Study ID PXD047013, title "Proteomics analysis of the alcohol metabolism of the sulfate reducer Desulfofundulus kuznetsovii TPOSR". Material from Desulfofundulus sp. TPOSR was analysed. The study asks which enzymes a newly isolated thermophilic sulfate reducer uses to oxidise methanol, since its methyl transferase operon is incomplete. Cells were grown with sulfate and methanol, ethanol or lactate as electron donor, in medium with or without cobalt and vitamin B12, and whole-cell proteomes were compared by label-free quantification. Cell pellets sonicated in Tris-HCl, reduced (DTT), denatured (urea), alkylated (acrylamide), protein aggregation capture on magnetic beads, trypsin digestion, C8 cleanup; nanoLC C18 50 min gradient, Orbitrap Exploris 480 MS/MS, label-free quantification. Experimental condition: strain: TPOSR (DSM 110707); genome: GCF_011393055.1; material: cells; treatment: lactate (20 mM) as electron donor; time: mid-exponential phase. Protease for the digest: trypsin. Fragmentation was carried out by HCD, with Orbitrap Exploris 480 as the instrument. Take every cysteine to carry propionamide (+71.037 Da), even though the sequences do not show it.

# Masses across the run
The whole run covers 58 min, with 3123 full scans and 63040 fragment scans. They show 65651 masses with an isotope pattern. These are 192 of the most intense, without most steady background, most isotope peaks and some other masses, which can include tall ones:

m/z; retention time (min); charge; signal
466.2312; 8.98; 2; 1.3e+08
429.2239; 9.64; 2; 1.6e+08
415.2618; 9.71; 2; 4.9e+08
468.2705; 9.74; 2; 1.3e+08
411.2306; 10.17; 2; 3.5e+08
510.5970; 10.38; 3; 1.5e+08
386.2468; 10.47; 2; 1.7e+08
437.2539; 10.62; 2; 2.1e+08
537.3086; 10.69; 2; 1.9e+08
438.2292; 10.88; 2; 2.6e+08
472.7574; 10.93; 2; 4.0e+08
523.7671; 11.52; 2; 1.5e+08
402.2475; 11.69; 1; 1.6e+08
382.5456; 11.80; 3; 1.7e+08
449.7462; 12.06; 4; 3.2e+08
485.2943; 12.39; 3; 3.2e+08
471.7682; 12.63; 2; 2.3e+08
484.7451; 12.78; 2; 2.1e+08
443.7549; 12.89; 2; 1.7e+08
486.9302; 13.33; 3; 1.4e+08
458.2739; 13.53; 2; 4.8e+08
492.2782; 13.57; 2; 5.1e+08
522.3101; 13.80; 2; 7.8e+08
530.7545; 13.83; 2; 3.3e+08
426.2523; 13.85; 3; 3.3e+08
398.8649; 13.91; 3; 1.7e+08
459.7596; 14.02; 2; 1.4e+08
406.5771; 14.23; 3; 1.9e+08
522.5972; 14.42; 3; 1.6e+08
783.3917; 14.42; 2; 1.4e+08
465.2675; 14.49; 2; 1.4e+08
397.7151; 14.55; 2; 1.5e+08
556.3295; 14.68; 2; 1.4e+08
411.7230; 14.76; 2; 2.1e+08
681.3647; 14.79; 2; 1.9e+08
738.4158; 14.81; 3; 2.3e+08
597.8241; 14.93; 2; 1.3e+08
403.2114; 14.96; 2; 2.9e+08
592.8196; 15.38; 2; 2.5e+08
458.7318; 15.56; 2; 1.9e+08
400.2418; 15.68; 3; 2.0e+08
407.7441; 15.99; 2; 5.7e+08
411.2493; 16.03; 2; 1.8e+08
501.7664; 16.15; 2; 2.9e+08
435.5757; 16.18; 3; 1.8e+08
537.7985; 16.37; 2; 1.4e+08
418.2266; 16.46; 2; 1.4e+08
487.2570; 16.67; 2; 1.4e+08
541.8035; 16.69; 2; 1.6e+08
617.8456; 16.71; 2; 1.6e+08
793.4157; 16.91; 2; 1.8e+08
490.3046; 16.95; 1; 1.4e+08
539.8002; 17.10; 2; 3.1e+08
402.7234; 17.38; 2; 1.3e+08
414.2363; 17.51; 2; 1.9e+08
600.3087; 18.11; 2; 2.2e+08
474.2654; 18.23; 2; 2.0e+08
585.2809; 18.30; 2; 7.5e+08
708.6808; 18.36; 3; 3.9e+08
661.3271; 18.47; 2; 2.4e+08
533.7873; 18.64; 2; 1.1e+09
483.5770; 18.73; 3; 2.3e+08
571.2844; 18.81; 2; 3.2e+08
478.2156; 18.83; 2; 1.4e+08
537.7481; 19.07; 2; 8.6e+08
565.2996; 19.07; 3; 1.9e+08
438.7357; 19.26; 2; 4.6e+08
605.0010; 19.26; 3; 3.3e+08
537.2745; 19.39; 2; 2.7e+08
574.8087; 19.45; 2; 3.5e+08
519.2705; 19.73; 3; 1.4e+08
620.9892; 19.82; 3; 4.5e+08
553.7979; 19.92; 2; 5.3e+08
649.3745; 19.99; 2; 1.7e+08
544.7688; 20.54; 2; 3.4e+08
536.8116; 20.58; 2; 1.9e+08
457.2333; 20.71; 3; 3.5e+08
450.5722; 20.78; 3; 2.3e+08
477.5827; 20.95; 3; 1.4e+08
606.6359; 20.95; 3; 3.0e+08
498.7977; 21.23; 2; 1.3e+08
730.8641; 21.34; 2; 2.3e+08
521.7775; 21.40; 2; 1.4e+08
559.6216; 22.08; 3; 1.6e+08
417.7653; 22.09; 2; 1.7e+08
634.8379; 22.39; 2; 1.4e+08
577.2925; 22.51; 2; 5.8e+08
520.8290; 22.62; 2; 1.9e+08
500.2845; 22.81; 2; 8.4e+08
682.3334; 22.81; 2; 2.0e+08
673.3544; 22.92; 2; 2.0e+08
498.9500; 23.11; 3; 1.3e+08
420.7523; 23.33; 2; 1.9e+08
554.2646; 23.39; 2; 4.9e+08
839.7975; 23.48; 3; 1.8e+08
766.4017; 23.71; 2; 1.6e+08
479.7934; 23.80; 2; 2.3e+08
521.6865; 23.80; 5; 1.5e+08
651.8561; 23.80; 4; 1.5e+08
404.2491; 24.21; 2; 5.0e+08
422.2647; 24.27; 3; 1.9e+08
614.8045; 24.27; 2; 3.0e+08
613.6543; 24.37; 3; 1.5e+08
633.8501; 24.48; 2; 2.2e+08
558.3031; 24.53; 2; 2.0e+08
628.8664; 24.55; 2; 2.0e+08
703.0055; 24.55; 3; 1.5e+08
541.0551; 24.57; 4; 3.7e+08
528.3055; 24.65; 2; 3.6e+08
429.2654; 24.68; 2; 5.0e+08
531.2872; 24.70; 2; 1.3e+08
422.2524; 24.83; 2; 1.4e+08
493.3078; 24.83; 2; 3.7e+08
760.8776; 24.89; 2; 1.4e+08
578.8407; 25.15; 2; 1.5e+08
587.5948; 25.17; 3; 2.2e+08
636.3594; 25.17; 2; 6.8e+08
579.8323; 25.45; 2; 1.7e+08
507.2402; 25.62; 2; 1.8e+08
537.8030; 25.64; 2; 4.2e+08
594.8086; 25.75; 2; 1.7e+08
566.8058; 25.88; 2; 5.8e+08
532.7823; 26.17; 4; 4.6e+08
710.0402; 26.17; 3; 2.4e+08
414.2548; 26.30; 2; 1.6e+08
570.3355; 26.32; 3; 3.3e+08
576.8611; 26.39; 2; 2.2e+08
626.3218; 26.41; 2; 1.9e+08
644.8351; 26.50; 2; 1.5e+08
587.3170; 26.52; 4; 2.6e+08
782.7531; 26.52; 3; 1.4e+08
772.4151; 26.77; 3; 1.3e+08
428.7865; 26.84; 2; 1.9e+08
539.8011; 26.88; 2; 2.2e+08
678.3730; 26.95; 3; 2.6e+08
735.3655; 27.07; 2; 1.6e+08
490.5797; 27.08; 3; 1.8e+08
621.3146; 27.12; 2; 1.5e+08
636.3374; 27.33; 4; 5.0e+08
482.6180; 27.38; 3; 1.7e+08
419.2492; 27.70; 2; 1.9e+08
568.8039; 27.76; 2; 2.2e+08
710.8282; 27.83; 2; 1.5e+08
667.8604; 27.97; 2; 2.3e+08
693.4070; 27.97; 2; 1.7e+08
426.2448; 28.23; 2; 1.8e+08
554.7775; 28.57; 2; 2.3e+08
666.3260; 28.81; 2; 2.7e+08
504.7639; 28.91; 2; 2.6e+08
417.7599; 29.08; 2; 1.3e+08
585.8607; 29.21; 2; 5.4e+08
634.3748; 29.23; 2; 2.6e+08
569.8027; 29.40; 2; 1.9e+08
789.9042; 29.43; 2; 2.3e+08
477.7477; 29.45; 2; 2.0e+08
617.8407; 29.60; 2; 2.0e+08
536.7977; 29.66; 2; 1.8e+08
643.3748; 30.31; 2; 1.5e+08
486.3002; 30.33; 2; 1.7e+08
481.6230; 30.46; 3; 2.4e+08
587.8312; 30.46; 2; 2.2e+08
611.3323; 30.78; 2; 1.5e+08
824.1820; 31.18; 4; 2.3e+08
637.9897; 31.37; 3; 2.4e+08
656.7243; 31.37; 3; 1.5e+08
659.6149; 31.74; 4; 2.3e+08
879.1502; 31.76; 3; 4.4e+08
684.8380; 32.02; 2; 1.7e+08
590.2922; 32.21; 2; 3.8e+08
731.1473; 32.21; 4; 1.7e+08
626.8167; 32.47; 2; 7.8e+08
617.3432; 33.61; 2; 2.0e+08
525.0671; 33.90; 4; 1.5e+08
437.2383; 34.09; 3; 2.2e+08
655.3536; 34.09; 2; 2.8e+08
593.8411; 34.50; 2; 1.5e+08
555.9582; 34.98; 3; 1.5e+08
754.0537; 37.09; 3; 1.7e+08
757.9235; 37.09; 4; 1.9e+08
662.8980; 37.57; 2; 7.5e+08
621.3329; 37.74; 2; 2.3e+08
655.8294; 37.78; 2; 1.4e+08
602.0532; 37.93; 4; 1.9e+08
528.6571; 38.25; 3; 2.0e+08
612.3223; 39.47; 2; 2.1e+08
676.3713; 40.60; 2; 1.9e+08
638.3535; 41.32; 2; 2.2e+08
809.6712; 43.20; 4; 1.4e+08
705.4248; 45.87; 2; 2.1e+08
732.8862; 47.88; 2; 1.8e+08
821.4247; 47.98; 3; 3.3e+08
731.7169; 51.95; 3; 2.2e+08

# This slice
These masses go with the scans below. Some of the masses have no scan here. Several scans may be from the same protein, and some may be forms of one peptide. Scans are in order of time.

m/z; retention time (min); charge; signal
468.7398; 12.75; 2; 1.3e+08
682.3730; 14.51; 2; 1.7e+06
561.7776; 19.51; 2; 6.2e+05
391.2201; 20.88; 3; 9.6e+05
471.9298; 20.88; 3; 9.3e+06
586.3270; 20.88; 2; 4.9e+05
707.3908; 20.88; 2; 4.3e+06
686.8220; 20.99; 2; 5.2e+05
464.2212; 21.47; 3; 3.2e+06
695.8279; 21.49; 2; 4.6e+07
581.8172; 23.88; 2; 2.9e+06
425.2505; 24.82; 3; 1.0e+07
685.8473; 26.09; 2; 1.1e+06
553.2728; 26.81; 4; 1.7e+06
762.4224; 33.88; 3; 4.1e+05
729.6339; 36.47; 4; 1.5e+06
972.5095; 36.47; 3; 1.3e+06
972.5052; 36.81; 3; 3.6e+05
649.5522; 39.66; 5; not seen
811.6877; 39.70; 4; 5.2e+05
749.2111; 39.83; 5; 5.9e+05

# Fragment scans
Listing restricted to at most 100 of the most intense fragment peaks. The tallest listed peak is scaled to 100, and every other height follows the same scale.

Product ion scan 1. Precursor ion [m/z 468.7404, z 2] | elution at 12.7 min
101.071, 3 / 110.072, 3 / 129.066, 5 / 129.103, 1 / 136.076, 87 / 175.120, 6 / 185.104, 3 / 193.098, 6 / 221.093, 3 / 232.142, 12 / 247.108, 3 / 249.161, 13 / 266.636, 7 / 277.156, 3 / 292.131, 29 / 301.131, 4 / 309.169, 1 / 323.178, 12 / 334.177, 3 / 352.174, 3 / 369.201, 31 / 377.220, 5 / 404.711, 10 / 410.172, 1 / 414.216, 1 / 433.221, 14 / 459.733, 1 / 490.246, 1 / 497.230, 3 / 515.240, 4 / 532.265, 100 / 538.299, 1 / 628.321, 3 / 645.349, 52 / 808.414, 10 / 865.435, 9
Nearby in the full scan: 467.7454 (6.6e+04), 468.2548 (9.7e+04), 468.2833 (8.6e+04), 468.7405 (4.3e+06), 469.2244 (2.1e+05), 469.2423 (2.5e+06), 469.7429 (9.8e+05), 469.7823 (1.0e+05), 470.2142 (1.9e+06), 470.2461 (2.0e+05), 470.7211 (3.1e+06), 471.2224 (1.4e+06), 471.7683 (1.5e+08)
Best match: AGYIYHGR (prob. 80%); or AGYLYHGR (prob. 15%)
Mass alone cannot separate the I and L versions.
From: Large ribosomal subunit protein uL18 (rplR, A0A1M6G9C2, Desulfofundulus thermosubterraneus)
Annotation (top candidate): 175.120 -> y1, 232.142 -> y2, 369.201 -> y3, 532.265 -> y4, 266.636 -> y4++, 645.349 -> y5, 323.178 -> y5++, 808.414 -> y6, 404.711 -> y6++, 865.435 -> y7, 433.221 -> y7++, 129.066 -> b2, 292.131 -> b3, 352.174 -> y3-NH3, 515.240 -> y4-NH3, 628.321 -> y5-NH3, 101.071 -> a2, 459.733 -> precursor-H2O++, 193.098 -> internal-GY-CO, 221.093 -> internal-GY, 249.161 -> internal-YI-CO, 277.156 -> internal-YI, 301.131 -> internal-YH, 334.177 -> internal-GYI, 414.216 -> internal-IYH, 110.072 -> immonium H, 136.076 -> immonium Y

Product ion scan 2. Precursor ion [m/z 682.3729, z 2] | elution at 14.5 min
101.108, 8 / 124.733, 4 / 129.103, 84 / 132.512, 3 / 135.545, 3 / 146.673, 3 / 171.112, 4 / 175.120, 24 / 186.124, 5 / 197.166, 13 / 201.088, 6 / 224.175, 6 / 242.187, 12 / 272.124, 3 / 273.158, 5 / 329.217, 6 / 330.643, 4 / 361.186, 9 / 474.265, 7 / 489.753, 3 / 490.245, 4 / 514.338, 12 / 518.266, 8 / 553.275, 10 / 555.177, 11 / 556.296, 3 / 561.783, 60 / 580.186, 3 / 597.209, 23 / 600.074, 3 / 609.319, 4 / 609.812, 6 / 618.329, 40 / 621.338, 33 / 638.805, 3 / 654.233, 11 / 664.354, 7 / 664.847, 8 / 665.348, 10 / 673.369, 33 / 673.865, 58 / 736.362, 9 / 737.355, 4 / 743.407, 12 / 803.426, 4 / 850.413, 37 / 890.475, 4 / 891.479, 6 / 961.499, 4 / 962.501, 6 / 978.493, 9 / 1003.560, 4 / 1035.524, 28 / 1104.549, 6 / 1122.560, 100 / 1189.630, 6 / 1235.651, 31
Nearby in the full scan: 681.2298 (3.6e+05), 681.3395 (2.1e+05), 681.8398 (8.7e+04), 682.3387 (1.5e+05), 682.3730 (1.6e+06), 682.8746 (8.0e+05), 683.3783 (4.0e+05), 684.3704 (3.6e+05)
Best match: KLSGKNDFIGER (prob. 99%)
From: Glyoxylase, beta-lactamase superfamily II (SAMN02745219_03428, A0A1M6MG75, Desulfofundulus thermosubterraneus)
Annotation: 175.120 -> y1, 361.186 -> y3, 474.265 -> y4, 621.338 -> y5, 736.362 -> y6, 850.413 -> y7, 978.493 -> y8, 489.753 -> y8++, 1035.524 -> y9, 518.266 -> y9++, 1122.560 -> y10, 561.783 -> y10++, 1235.651 -> y11, 618.329 -> y11++, 242.187 -> b2, 329.217 -> b3, 514.338 -> b5, 743.407 -> b7, 890.475 -> b8, 1003.560 -> b9, 1189.630 -> b11, 1104.549 -> y10-H2O, 553.275 -> y10-NH3++, 609.319 -> y11-H2O++, 609.812 -> y11-NH3++, 224.175 -> b2-H2O, 101.108 -> a1, 673.369 -> precursor-H2O++, 673.865 -> precursor-NH3++, 171.112 -> internal-IG, 186.124 -> internal-GK, 273.158 -> internal-SGK

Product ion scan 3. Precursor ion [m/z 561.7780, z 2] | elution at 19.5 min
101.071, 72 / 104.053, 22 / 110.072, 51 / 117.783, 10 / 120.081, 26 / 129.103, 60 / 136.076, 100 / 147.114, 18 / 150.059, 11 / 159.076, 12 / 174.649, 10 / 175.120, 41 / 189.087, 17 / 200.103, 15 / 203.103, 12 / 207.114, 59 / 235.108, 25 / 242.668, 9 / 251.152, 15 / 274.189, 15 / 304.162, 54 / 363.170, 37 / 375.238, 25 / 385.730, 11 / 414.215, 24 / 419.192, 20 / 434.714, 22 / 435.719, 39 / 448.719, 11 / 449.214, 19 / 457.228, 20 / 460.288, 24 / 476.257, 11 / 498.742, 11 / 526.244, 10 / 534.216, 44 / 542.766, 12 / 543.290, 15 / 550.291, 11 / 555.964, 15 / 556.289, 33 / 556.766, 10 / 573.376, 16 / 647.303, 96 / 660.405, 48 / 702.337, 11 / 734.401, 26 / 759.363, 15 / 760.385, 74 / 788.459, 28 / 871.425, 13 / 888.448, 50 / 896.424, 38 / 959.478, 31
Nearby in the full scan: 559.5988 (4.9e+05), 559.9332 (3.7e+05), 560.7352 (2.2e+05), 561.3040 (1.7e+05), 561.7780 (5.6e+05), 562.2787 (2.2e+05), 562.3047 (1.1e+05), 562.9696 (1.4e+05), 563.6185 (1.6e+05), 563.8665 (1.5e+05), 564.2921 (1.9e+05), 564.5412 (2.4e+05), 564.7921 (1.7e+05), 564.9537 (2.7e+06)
Best match: YAQIIDDER (prob. 99%)
From: Large ribosomal subunit protein uL18 (rplR, A0A1M6G9C2, Desulfofundulus thermosubterraneus)
Annotation: 175.120 -> y1, 304.162 -> y2, 419.192 -> y3, 534.216 -> y4, 647.303 -> y5, 760.385 -> y6, 888.448 -> y7, 959.478 -> y8, 235.108 -> b2, 363.170 -> b3, 476.257 -> b4, 871.425 -> y7-NH3, 435.719 -> y7-H2O++, 207.114 -> a2, 200.103 -> internal-AQ, 457.228 -> internal-IIDD, 101.071 -> immonium Q, 136.076 -> immonium Y

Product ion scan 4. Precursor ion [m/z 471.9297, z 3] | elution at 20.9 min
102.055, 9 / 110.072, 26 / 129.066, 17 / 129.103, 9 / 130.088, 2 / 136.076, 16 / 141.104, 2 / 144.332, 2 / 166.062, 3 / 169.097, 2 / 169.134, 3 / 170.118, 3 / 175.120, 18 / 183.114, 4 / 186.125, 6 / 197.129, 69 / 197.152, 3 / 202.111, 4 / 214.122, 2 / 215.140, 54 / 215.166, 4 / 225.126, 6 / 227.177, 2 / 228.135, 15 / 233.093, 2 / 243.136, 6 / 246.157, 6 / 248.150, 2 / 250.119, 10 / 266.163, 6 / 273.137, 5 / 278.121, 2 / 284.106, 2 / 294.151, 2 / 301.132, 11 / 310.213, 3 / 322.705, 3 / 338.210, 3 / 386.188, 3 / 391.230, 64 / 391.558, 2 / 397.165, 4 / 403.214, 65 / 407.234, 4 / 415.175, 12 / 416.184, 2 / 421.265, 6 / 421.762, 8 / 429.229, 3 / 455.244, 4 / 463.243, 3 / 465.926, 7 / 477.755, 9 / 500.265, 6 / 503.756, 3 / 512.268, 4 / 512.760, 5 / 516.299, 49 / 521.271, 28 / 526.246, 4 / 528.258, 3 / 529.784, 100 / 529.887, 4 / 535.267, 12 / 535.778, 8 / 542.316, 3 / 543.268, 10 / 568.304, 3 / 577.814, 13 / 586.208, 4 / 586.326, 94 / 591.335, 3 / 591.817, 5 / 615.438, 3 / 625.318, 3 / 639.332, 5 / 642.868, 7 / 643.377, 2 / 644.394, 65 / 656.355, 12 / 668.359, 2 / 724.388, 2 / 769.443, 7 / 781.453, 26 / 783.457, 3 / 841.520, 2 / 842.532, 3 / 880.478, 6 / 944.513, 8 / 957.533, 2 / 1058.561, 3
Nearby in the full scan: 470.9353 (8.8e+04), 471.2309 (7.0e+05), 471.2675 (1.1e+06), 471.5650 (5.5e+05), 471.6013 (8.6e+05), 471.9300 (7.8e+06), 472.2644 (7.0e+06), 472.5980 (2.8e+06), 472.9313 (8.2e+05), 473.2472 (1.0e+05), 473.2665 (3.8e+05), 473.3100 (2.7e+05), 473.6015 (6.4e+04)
Best match: EIINYHKLPMR (prob. 99%)
From: Fe-S oxidoreductase (SAMN02745219_00785, A0A1M6CWW4, Desulfofundulus thermosubterraneus)
Annotation: 175.120 -> y1, 403.214 -> y3, 202.111 -> y3++, 516.299 -> y4, 644.394 -> y5, 781.453 -> y6, 391.230 -> y6++, 944.513 -> y7, 1058.561 -> y8, 529.784 -> y8++, 586.326 -> y9++, 642.868 -> y10++, 243.136 -> b2, 386.188 -> y3-NH3, 521.271 -> y8-NH3++, 577.814 -> y9-NH3++, 225.126 -> b2-H2O, 338.210 -> b3-H2O, 880.478 -> b7-H2O, 102.055 -> a1, 215.140 -> a2, 465.926 -> precursor-H2O+++, 227.177 -> internal-II, 228.135 -> internal-IN, 266.163 -> internal-HK, 273.137 -> internal-YH-CO, 301.132 -> internal-YH, 415.175 -> internal-NYH, 429.229 -> internal-YHK, 528.258 -> internal-INYH, 543.268 -> internal-NYHK, 110.072 -> immonium H, 136.076 -> immonium Y

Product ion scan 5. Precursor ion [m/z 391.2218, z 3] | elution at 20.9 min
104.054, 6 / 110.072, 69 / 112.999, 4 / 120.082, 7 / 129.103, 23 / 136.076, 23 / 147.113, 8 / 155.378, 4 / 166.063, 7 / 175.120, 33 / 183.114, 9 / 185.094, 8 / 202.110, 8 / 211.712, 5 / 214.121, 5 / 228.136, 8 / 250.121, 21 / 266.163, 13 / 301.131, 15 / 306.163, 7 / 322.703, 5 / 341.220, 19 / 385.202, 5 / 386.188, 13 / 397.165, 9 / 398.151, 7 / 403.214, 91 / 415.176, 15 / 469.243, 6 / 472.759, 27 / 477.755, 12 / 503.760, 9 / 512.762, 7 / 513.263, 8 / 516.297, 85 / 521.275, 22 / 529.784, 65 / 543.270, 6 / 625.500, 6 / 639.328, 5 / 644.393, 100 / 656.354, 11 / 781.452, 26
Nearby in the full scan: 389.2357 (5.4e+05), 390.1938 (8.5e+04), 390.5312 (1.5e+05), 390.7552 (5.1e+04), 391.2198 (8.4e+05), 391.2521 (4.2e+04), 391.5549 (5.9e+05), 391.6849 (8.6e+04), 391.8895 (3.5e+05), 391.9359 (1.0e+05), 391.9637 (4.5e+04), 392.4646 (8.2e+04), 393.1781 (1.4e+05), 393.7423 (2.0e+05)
Against scan 4, this peptide measures about 242.12 Da lighter. The two peak together, so the shorter may have broken off the longer in the ion source. The peaks in common include scan 4's y1, y3, y3++, y4, y5, y6 and y8++.
Best match: INYHKLPMR (prob. 99%)
From: Fe-S oxidoreductase (SAMN02745219_00785, A0A1M6CWW4, Desulfofundulus thermosubterraneus)
Annotation: 175.120 -> y1, 306.163 -> y2, 403.214 -> y3, 202.110 -> y3++, 516.297 -> y4, 644.393 -> y5, 322.703 -> y5++, 781.452 -> y6, 472.759 -> y7++, 529.784 -> y8++, 228.136 -> b2, 656.354 -> b5, 385.202 -> y3-H2O, 386.188 -> y3-NH3, 521.275 -> y8-NH3++, 639.328 -> b5-NH3, 266.163 -> internal-HK, 301.131 -> internal-YH, 415.176 -> internal-NYH, 543.270 -> internal-NYHK, 104.054 -> immonium M, 110.072 -> immonium H, 136.076 -> immonium Y

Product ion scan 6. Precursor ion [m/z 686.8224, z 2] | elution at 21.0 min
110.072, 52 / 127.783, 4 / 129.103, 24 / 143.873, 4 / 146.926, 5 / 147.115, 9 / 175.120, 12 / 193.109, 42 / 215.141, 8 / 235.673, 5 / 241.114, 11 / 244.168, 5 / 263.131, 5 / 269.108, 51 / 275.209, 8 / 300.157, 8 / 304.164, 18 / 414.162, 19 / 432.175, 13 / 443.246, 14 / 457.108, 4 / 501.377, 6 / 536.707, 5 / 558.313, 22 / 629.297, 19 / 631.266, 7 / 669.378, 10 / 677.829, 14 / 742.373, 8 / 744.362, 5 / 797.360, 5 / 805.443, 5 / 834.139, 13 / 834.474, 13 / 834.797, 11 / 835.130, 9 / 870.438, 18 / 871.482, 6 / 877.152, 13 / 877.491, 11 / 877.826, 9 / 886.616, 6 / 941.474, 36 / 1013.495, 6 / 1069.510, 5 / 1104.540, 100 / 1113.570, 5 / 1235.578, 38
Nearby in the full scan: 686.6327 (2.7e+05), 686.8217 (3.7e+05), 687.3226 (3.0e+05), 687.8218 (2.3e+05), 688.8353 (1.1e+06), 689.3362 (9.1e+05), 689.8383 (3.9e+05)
Best match: HMYAQIID[-18.0106]DER (prob. 45%); or HMYAQIIDD[-18.0106]ER (prob. 45%)
These differ only in where the modification sits.
From: Large ribosomal subunit protein uL18 (rplR, A0A1M6G9C2, Desulfofundulus thermosubterraneus)
Annotation (top candidate): 175.120 -> y1, 304.164 -> y2, 629.297 -> y5, 742.373 -> y6, 870.438 -> y7, 941.474 -> y8, 1104.540 -> y9, 1235.578 -> y10, 269.108 -> b2, 432.175 -> b3, 631.266 -> b5, 744.362 -> b6, 414.162 -> b3-H2O, 241.114 -> a2, 110.072 -> immonium H

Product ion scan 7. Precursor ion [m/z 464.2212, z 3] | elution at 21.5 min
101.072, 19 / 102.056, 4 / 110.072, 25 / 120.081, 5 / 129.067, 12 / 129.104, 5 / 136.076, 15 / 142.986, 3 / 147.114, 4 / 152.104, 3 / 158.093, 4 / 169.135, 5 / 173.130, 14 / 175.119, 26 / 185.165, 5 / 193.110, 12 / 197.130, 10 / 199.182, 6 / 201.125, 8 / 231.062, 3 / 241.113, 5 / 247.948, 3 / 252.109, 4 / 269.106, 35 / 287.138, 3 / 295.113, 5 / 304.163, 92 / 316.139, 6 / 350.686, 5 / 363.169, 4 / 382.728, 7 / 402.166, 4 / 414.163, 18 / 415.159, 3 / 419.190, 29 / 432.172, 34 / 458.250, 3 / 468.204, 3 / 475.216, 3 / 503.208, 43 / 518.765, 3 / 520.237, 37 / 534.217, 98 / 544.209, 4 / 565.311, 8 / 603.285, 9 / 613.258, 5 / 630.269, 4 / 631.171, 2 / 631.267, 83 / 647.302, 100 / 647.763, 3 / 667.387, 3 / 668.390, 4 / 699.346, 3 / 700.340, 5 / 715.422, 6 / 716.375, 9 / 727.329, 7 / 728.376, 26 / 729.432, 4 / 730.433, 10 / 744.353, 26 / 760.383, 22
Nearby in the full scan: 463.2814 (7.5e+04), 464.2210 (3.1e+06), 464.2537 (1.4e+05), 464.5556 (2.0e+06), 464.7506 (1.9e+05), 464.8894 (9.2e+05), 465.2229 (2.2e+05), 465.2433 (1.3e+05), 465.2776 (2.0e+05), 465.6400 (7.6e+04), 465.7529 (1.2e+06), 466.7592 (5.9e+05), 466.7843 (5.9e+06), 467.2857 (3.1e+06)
Compared with scan 3, the neutral mass is about 268.10 Da heavier. Shared peaks include that scan's y1, y2, y3, y4, y5 and y6. Moved by the same mass: that scan's b2 to 503.208 (b4 here), b3 to 631.267 (b5 here), b4 to 744.353 (b6 here).
Best match: HMYAQIIDDER (prob. 99%)
From: Large ribosomal subunit protein uL18 (rplR, A0A1M6G9C2, Desulfofundulus thermosubterraneus)
Annotation: 175.119 -> y1, 304.163 -> y2, 419.190 -> y3, 534.217 -> y4, 647.302 -> y5, 760.383 -> y6, 269.106 -> b2, 432.172 -> b3, 503.208 -> b4, 252.109 -> b4++, 631.267 -> b5, 316.139 -> b5++, 744.353 -> b6, 158.093 -> y1-NH3, 287.138 -> y2-NH3, 402.166 -> y3-NH3, 630.269 -> y5-NH3, 414.163 -> b3-H2O, 613.258 -> b5-H2O, 727.329 -> b6-NH3, 241.113 -> a2, 475.216 -> a4, 231.062 -> internal-DD, 295.113 -> internal-MY, 363.169 -> internal-YAQ, 101.072 -> immonium Q, 102.056 -> immonium E, 110.072 -> immonium H, 136.076 -> immonium Y

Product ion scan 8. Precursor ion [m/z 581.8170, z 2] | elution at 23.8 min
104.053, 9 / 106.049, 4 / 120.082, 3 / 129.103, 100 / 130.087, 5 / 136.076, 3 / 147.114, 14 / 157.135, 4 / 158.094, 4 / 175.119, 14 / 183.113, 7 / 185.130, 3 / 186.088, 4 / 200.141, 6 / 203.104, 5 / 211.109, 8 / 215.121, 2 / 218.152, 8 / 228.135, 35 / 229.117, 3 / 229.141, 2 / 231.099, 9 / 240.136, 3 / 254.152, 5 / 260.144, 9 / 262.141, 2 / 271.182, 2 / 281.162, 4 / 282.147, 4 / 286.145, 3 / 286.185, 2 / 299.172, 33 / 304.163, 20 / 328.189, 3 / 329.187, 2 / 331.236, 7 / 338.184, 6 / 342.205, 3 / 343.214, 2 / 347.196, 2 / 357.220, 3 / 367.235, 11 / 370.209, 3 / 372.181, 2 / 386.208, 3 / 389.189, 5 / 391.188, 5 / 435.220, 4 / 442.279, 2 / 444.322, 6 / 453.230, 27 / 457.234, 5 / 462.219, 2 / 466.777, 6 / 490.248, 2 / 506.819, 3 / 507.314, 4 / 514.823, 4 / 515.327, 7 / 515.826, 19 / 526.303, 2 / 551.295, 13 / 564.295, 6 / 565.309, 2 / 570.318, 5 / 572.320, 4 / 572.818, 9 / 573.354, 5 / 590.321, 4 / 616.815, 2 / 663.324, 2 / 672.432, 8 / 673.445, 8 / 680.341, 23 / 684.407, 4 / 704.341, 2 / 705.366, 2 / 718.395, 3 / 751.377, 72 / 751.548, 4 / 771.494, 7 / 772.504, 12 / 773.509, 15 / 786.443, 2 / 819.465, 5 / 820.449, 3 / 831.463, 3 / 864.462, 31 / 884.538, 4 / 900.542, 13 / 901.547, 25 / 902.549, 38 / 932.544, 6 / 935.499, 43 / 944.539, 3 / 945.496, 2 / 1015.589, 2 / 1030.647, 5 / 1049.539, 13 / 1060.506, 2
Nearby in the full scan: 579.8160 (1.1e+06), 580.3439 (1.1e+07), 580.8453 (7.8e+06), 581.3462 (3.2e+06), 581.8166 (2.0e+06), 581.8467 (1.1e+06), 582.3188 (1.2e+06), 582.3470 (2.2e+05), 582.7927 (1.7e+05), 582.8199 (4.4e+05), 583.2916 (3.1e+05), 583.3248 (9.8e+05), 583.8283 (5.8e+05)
Best match: LNALAENVYR (prob. 99%)
From: Fe-S oxidoreductase (SAMN02745219_00785, A0A1M6CWW4, Desulfofundulus thermosubterraneus)
Annotation: 175.119 -> y1, 338.184 -> y2, 551.295 -> y4, 680.341 -> y5, 751.377 -> y6, 864.462 -> y7, 935.499 -> y8, 1049.539 -> y9, 228.135 -> b2, 299.172 -> b3, 158.094 -> y1-NH3, 211.109 -> b2-NH3, 281.162 -> b3-H2O, 282.147 -> b3-NH3, 200.141 -> a2, 370.209 -> internal-NALA, 136.076 -> immonium Y, 229.141 -> b2 M+1

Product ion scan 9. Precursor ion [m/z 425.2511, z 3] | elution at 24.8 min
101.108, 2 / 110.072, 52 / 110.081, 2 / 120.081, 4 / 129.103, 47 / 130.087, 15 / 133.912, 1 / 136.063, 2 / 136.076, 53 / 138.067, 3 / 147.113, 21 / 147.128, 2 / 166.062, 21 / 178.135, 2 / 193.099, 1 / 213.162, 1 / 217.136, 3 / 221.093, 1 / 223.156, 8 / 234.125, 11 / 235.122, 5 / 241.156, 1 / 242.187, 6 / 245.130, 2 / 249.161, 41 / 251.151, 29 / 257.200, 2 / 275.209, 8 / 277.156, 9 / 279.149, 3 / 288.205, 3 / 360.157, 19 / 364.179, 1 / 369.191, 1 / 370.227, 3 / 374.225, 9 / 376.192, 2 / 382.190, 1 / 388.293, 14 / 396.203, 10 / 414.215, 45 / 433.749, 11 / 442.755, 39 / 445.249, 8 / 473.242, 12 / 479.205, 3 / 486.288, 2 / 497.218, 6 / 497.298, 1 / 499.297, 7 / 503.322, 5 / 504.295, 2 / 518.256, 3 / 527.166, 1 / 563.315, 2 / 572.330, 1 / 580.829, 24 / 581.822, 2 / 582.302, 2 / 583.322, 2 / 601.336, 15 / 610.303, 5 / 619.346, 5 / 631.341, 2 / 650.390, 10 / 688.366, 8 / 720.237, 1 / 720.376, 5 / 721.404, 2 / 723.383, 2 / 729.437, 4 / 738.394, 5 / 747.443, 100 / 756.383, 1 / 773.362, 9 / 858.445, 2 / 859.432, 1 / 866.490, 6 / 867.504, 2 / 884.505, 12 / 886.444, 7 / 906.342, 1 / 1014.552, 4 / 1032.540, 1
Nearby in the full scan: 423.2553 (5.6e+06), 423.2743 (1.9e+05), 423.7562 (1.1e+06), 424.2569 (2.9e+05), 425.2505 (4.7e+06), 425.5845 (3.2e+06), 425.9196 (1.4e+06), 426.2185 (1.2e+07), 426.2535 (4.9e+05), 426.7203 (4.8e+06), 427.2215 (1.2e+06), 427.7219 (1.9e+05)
Best match: IYIHPFDLKK (prob. 99%)
From: Glyoxylase, beta-lactamase superfamily II (SAMN02745219_03428, A0A1M6MG75, Desulfofundulus thermosubterraneus)
Annotation: 147.113 -> y1, 275.209 -> y2, 388.293 -> y3, 503.322 -> y4, 650.390 -> y5, 747.443 -> y6, 374.225 -> y6++, 884.505 -> y7, 442.755 -> y7++, 499.297 -> y8++, 580.829 -> y9++, 277.156 -> b2, 886.444 -> b7, 129.103 -> y1-H2O, 130.087 -> y1-NH3, 257.200 -> y2-H2O, 729.437 -> y6-H2O, 866.490 -> y7-H2O, 433.749 -> y7-H2O++, 249.161 -> a2, 217.136 -> internal-PF-CO, 223.156 -> internal-IH-CO, 235.122 -> internal-HP, 242.187 -> internal-LK, 245.130 -> internal-PF, 251.151 -> internal-IH, 360.157 -> internal-PFD, 382.190 -> internal-HPF, 414.215 -> internal-YIH, 473.242 -> internal-PFDL, 497.218 -> internal-HPFD, 601.336 -> internal-PFDLK, 101.108 -> immonium K, 110.072 -> immonium H, 120.081 -> immonium F, 136.076 -> immonium Y

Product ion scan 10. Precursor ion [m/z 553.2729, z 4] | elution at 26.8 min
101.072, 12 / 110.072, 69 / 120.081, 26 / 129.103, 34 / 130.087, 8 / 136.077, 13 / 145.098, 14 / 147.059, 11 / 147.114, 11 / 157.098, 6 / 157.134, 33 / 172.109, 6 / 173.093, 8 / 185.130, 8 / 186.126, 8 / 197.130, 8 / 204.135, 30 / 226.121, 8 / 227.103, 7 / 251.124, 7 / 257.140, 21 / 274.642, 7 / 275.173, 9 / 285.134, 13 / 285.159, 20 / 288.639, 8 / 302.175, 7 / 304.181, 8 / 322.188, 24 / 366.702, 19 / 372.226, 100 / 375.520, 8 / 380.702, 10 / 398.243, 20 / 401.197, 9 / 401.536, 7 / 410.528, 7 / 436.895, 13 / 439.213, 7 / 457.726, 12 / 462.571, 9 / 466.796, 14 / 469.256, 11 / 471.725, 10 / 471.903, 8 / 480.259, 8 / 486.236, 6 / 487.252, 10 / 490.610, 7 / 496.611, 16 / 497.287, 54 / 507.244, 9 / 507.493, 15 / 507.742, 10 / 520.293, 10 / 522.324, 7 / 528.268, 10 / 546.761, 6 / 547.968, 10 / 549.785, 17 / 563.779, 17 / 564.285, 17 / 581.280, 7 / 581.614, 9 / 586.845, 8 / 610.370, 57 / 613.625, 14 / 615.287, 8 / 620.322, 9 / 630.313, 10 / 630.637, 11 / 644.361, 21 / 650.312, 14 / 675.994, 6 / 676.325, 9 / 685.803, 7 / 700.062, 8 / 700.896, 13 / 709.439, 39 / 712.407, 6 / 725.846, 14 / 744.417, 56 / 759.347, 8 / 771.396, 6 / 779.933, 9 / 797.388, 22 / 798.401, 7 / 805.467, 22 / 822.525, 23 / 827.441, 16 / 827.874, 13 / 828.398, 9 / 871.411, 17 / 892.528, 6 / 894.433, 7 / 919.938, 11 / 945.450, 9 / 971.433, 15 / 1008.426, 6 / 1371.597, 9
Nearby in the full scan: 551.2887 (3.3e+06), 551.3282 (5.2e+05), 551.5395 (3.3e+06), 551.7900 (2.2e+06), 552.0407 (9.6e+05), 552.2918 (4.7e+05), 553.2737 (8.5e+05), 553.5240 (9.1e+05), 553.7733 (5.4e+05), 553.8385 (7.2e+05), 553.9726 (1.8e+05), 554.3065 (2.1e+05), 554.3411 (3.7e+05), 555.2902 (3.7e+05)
Best match: ALHFPGHATGHLCFYDPAGK (prob. 99%)
From: Glyoxylase, beta-lactamase superfamily II (SAMN02745219_03428, A0A1M6MG75, Desulfofundulus thermosubterraneus)
Annotation: 147.114 -> y1, 204.135 -> y2, 275.173 -> y3, 372.226 -> y4, 487.252 -> y5, 650.312 -> y6, 797.388 -> y7, 971.433 -> y8, 725.846 -> y13++, 871.411 -> y16++, 581.280 -> y16+++, 630.313 -> y17+++, 675.994 -> y18+++, 507.244 -> y18++++, 185.130 -> b2, 322.188 -> b3, 469.256 -> b4, 380.702 -> b7++, 563.779 -> b11++, 620.322 -> b12++, 471.903 -> b13+++, 919.938 -> b16++, 613.625 -> b16+++, 129.103 -> y1-H2O, 130.087 -> y1-NH3, 186.126 -> y2-H2O, 304.181 -> b3-H2O, 157.134 -> a2, 226.121 -> internal-PAG, 439.213 -> internal-HFPG, 110.072 -> immonium H, 120.081 -> immonium F, 136.077 -> immonium Y, 507.493 -> y18++++ M+1, 507.742 -> y18++++ M+2, 564.285 -> b11++ M+1, 581.614 -> y16+++ M+1, 676.325 -> y18+++ M+1

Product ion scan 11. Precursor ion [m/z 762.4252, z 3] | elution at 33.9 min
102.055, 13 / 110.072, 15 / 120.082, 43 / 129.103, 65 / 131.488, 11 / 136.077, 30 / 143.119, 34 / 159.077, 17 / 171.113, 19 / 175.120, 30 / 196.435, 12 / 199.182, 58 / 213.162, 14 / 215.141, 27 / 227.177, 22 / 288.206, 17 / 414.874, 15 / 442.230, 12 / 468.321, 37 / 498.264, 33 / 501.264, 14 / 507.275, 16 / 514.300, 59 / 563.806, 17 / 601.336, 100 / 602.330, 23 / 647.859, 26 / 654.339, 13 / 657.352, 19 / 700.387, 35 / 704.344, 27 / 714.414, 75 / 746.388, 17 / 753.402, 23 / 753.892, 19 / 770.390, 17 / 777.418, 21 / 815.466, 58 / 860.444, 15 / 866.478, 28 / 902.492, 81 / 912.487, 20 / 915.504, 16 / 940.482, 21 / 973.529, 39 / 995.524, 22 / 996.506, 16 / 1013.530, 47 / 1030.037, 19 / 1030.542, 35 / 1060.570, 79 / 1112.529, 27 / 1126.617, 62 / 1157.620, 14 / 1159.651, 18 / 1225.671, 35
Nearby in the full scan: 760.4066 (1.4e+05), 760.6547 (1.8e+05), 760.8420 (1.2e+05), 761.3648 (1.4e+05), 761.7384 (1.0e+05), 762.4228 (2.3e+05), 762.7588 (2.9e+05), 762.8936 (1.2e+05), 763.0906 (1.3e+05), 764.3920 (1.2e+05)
Best match: IIDDERGITLVSASTLSPELR (prob. 90%)
From: Large ribosomal subunit protein uL18 (rplR, A0A1M6G9C2, Desulfofundulus thermosubterraneus)
Annotation: 175.120 -> y1, 288.206 -> y2, 514.300 -> y4, 601.336 -> y5, 714.414 -> y6, 815.466 -> y7, 902.492 -> y8, 973.529 -> y9, 1060.570 -> y10, 1159.651 -> y11, 1030.037 -> y19++, 227.177 -> b2, 912.487 -> b8, 1013.530 -> b9, 507.275 -> b9++, 1126.617 -> b10, 563.806 -> b10++, 1225.671 -> b11, 995.524 -> b9-H2O, 996.506 -> b9-NH3, 498.264 -> b9-H2O++, 647.859 -> b12-H2O++, 777.418 -> b15-H2O++, 199.182 -> a2, 143.119 -> internal-GI-CO, 159.077 -> internal-SA, 171.113 -> internal-GI, 213.162 -> internal-LV, 215.141 -> internal-IT, 102.055 -> immonium E, 1030.542 -> y19++ M+1

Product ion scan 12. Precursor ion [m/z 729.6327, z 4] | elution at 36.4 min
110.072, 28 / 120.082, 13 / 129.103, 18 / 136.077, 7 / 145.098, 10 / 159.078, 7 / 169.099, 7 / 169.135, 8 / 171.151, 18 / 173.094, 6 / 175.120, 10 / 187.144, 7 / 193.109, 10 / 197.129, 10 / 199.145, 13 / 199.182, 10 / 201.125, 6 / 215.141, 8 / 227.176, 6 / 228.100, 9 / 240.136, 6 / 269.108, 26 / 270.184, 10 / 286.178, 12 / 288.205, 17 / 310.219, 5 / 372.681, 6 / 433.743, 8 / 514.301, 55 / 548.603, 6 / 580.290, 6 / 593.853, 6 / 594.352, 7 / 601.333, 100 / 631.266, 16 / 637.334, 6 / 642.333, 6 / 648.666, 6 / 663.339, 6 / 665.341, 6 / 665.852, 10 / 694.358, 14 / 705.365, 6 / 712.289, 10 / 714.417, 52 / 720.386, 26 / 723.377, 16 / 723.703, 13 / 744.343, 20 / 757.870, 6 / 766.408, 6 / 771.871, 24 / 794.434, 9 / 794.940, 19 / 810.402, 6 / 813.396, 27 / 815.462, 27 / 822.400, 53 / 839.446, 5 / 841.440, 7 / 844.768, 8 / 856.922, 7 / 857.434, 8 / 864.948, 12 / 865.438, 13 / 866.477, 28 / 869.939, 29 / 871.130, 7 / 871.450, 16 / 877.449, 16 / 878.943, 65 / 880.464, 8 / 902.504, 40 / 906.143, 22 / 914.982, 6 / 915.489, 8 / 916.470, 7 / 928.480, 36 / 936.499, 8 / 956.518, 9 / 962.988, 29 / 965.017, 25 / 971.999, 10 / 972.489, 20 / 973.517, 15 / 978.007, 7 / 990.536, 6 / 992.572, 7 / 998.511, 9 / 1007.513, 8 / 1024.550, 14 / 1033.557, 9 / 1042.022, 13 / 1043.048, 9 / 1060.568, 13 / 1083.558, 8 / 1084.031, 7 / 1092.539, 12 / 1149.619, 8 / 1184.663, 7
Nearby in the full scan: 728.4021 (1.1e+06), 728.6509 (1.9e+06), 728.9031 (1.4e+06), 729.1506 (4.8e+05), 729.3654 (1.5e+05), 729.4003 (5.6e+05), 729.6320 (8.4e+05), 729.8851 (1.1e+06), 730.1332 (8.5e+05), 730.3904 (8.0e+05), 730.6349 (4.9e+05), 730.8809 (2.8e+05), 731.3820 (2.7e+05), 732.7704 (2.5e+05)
Relative to scan 11, this peptide measures about 630.25 Da heavier. Shared peaks include that scan's y1, y2, y4, y5, y6, y7, y8 and y10. Moved by the same mass, divided by the ion's charge: that scan's b2 to 857.434 (b7 here), b9++ to 822.400 (b14++ here), b10++ to 878.943 (b15++ here).
Best match: HMYAQIIDDERGITLVSASTLSPELR (prob. 99%)
From: Large ribosomal subunit protein uL18 (rplR, A0A1M6G9C2, Desulfofundulus thermosubterraneus)
Annotation: 175.120 -> y1, 288.205 -> y2, 514.301 -> y4, 601.333 -> y5, 714.417 -> y6, 815.462 -> y7, 902.504 -> y8, 1060.568 -> y10, 269.108 -> b2, 631.266 -> b5, 744.343 -> b6, 372.681 -> b6++, 857.434 -> b7, 771.871 -> b13++, 822.400 -> b14++, 548.603 -> b14+++, 878.943 -> b15++, 928.480 -> b16++, 971.999 -> b17++, 1007.513 -> b18++, 956.518 -> y9-NH3, 813.396 -> b14-H2O++, 869.939 -> b15-H2O++, 962.988 -> b17-H2O++, 998.511 -> b18-H2O++, 1042.022 -> b19-H2O++, 1092.539 -> b20-H2O++, 159.078 -> internal-SA, 187.144 -> internal-IT-CO, 197.129 -> internal-IT-H2O, 199.182 -> internal-II-CO, 201.125 -> internal-LS, 215.141 -> internal-IT, 227.176 -> internal-II, 110.072 -> immonium H, 136.077 -> immonium Y

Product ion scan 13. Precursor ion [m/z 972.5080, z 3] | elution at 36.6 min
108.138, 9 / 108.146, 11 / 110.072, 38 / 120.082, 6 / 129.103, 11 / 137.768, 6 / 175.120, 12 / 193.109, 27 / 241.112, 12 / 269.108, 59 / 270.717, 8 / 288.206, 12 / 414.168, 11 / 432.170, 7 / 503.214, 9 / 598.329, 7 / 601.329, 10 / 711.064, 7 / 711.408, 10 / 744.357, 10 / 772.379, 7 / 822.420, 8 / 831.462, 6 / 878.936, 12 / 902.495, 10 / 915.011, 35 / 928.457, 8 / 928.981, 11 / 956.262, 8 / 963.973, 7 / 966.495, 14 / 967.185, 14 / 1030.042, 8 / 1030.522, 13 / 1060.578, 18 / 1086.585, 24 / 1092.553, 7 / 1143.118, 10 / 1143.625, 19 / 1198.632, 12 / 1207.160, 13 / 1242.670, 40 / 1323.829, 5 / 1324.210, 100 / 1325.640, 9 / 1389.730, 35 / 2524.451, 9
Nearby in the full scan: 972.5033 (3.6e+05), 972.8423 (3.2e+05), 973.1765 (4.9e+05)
Same neutral mass as scan 12, at another charge and at about the same time. Shared peaks include that scan's b2, b6, b15++, y1, y2, y5, y8 and y10.
Best match: HMYAQIIDDERGITLVSASTLSPELR (prob. 99%)
From: Large ribosomal subunit protein uL18 (rplR, A0A1M6G9C2, Desulfofundulus thermosubterraneus)
Annotation: 175.120 -> y1, 288.206 -> y2, 601.329 -> y5, 902.495 -> y8, 1060.578 -> y10, 915.011 -> y17++, 1030.042 -> y19++, 1086.585 -> y20++, 1143.118 -> y21++, 1207.160 -> y22++, 1242.670 -> y23++, 1324.210 -> y24++, 1389.730 -> y25++, 269.108 -> b2, 432.170 -> b3, 503.214 -> b4, 744.357 -> b6, 878.936 -> b15++, 928.457 -> b16++, 1198.632 -> y22-NH3++, 414.168 -> b3-H2O, 1092.553 -> b20-H2O++, 241.112 -> a2, 966.495 -> precursor-H2O+++, 110.072 -> immonium H, 1143.625 -> y21++ M+1

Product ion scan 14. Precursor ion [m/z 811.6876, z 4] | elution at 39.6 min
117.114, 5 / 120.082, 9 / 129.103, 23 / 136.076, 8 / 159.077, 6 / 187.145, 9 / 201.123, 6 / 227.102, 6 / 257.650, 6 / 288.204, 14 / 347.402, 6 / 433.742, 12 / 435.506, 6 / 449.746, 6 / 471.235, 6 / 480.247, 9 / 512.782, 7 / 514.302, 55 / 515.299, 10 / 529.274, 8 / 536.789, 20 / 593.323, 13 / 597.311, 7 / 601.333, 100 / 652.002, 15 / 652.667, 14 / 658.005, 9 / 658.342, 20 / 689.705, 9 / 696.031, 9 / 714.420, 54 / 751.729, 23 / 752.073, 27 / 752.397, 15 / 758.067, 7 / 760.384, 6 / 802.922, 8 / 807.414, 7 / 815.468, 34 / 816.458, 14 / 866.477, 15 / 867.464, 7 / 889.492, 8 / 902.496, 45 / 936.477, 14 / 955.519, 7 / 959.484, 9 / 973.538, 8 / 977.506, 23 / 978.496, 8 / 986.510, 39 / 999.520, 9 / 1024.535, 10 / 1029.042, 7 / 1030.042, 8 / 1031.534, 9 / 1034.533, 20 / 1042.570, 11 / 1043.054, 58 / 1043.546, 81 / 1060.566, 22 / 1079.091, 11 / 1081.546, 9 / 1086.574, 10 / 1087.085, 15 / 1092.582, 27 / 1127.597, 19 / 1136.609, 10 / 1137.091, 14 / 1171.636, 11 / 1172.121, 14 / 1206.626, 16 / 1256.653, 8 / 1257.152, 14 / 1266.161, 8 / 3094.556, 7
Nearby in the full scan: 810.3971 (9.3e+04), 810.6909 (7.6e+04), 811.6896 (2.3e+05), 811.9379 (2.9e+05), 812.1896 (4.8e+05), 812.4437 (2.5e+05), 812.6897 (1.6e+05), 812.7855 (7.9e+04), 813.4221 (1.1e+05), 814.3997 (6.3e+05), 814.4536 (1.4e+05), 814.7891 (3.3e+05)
Compared with scan 13, the neutral mass is about 328.22 Da heavier. Recurring here: that scan's y2, y5, y8, y10, y19++ and y20++. Moved by the same mass, divided by the ion's charge: scan 13's b3 to 760.384 (b6 here), b15++ to 1043.054 (b18++ here), b16++ to 1092.582 (b19++ here).
Best match: SLKHMYAQIIDDERGITLVSASTLSPELR (prob. 99%)
From: Large ribosomal subunit protein uL18 (rplR, A0A1M6G9C2, Desulfofundulus thermosubterraneus)
Annotation: 288.204 -> y2, 514.302 -> y4, 257.650 -> y4++, 601.333 -> y5, 714.420 -> y6, 815.468 -> y7, 902.496 -> y8, 973.538 -> y9, 1060.566 -> y10, 1030.042 -> y19++, 1086.574 -> y20++, 201.123 -> b2, 597.311 -> b5, 760.384 -> b6, 959.484 -> b8, 480.247 -> b8++, 536.789 -> b9++, 593.323 -> b10++, 986.510 -> b17++, 658.005 -> b17+++, 1043.054 -> b18++, 1092.582 -> b19++, 955.519 -> y9-H2O, 1042.570 -> y10-H2O, 1043.546 -> y10-NH3, 471.235 -> b8-H2O++, 977.506 -> b17-H2O++, 1034.533 -> b18-NH3++, 1127.597 -> b20-NH3++, 1206.626 -> b22-NH3++, 1256.653 -> b23-H2O++, 1257.152 -> b23-NH3++, 807.414 -> precursor-NH3++++, 159.077 -> internal-SA, 227.102 -> internal-PE, 136.076 -> immonium Y, 658.342 -> b17+++ M+1, 1087.085 -> y20++ M+1

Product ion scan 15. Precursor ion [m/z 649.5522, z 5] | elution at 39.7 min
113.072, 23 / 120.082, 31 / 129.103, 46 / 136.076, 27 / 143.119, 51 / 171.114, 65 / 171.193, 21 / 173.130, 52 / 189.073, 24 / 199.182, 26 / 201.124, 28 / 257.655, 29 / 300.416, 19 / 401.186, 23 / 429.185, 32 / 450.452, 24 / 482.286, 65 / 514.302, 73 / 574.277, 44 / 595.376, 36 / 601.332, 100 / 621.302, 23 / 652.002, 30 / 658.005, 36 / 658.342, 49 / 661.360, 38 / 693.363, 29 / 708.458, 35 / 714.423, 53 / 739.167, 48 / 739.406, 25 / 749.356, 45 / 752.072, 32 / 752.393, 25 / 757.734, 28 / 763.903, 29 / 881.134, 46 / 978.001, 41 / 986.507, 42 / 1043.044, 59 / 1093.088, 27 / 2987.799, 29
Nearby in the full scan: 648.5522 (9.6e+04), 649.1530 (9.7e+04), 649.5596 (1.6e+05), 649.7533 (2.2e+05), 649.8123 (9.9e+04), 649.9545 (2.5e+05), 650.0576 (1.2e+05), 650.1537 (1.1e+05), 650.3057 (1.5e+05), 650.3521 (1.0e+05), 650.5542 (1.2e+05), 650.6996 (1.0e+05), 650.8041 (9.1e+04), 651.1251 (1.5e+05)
The same neutral mass as scan 14, in a different charge state and at about the same time. Shared peaks include scan 14's b2, b17++, b17+++, b18++, y4, y4++, y5 and y6.
Best match: SLKHMYAQIIDDERGITLVSASTLSPELR (prob. 90%)
From: Large ribosomal subunit protein uL18 (rplR, A0A1M6G9C2, Desulfofundulus thermosubterraneus)
Annotation: 514.302 -> y4, 257.655 -> y4++, 601.332 -> y5, 714.423 -> y6, 201.124 -> b2, 986.507 -> b17++, 658.005 -> b17+++, 1043.044 -> b18++, 757.734 -> b20+++, 978.001 -> b17-NH3++, 173.130 -> a2, 136.076 -> immonium Y, 658.342 -> b17+++ M+1

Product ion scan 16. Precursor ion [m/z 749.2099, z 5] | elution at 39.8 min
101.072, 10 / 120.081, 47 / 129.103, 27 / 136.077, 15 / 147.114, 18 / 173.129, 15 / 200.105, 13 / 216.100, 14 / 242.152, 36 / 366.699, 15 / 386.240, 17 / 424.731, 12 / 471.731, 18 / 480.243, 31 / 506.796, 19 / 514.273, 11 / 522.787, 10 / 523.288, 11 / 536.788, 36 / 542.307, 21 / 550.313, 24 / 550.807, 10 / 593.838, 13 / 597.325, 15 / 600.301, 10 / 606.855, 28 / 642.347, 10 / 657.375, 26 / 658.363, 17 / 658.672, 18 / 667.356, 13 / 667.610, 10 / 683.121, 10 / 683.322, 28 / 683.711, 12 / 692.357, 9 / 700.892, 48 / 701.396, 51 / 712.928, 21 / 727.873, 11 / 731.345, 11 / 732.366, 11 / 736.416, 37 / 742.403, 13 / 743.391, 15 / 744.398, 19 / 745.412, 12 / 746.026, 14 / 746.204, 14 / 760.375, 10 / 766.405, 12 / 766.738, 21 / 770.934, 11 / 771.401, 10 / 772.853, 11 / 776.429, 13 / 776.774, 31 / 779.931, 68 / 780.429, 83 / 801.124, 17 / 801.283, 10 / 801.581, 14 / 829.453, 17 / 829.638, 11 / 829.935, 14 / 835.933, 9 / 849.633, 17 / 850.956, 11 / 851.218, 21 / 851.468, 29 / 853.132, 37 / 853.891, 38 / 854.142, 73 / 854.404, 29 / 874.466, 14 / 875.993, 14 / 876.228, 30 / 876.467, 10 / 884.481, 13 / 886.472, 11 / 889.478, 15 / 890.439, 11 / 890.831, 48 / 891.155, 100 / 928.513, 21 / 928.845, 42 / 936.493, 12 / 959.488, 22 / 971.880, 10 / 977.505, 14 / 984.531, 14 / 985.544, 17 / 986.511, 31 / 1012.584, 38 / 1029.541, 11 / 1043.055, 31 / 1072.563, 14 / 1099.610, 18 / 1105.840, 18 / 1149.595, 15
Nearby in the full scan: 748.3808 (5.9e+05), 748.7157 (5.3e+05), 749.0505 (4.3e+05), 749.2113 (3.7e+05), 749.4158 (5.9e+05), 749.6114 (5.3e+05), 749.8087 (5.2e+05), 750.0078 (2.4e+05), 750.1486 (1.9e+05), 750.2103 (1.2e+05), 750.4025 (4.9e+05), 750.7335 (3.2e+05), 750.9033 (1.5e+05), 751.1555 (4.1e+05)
Relative to scan 15, this peptide measures about 498.29 Da heavier. Shared peaks include that scan's b17++ and b18++. Shifted by that mass, divided by the ion's charge: that scan's y4 to 1012.584 (y8 here), y4++ to 506.796 (y8++ here), y5 to 1099.610 (y9 here).
Best match: SLKHMYAQIIDDERGITLVSASTLSPELREQLK (prob. 99%)
From: Large ribosomal subunit protein uL18 (rplR, A0A1M6G9C2, Desulfofundulus thermosubterraneus)
Annotation: 147.114 -> y1, 1012.584 -> y8, 506.796 -> y8++, 1099.610 -> y9, 550.313 -> y9++, 606.855 -> y10++, 657.375 -> y11++, 700.892 -> y12++, 736.416 -> y13++, 779.931 -> y14++, 829.453 -> y15++, 776.429 -> y21+++, 853.132 -> y23+++, 890.831 -> y24+++, 928.513 -> y25+++, 597.325 -> b5, 760.375 -> b6, 959.488 -> b8, 480.243 -> b8++, 1072.563 -> b9, 536.788 -> b9++, 986.511 -> b17++, 1043.055 -> b18++, 129.103 -> y1-H2O, 770.934 -> y14-H2O++, 771.401 -> y14-NH3++, 471.731 -> b8-NH3++, 977.505 -> b17-H2O++, 173.129 -> a2, 101.072 -> immonium Q, 136.077 -> immonium Y, 701.396 -> y12++ M+1, 780.429 -> y14++ M+1, 928.845 -> y25+++ M+1

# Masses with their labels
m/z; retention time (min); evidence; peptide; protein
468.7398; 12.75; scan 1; AGYIYHGR (I or L uncertain); rplR
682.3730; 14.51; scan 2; KLSGKNDFIGER; Glyoxylase, beta-lactamase superfamily II (A0A1M6MG75)
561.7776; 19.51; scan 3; YAQIIDDER; rplR
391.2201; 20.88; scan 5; INYHKLPMR; Fe-S oxidoreductase (A0A1M6CWW4)
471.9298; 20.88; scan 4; EIINYHKLPMR; Fe-S oxidoreductase (A0A1M6CWW4)
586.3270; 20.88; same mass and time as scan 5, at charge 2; INYHKLPMR; Fe-S oxidoreductase (A0A1M6CWW4)
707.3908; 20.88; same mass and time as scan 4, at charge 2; EIINYHKLPMR; Fe-S oxidoreductase (A0A1M6CWW4)
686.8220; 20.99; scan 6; HMYAQIID[-18.0106]DER (site uncertain); rplR
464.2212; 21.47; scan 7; HMYAQIIDDER; rplR
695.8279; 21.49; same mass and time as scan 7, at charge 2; HMYAQIIDDER; rplR
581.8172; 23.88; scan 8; LNALAENVYR; Fe-S oxidoreductase (A0A1M6CWW4)
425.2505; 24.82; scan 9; IYIHPFDLKK; Glyoxylase, beta-lactamase superfamily II (A0A1M6MG75)
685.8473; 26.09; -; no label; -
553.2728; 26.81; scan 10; ALHFPGHATGHLCFYDPAGK; Glyoxylase, beta-lactamase superfamily II (A0A1M6MG75)
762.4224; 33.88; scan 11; IIDDERGITLVSASTLSPELR; rplR
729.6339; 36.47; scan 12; HMYAQIIDDERGITLVSASTLSPELR; rplR
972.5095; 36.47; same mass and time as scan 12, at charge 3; HMYAQIIDDERGITLVSASTLSPELR; rplR
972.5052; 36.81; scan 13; HMYAQIIDDERGITLVSASTLSPELR; rplR
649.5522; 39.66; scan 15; SLKHMYAQIIDDERGITLVSASTLSPELR; rplR
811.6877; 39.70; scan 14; SLKHMYAQIIDDERGITLVSASTLSPELR; rplR
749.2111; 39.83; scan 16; SLKHMYAQIIDDERGITLVSASTLSPELREQLK; rplR

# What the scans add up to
- Scans 1, 3, 6, 7, 11, 12, 13, 14, 15 and 16: 7 peptides of Large ribosomal subunit protein uL18 (rplR, A0A1M6G9C2, Desulfofundulus thermosubterraneus). These scans cover residues 36-68 and 100-107 of its 122 residues.
- Scans 2, 9 and 10: 3 peptides of Glyoxylase, beta-lactamase superfamily II (SAMN02745219_03428, A0A1M6MG75, Desulfofundulus thermosubterraneus). These scans cover residues 85-105 and 157-176 of its 316 residues.
- Scans 4, 5 and 8: 3 peptides of Fe-S oxidoreductase (SAMN02745219_00785, A0A1M6CWW4, Desulfofundulus thermosubterraneus). These scans cover residues 118-127 and 439-449 of its 463 residues.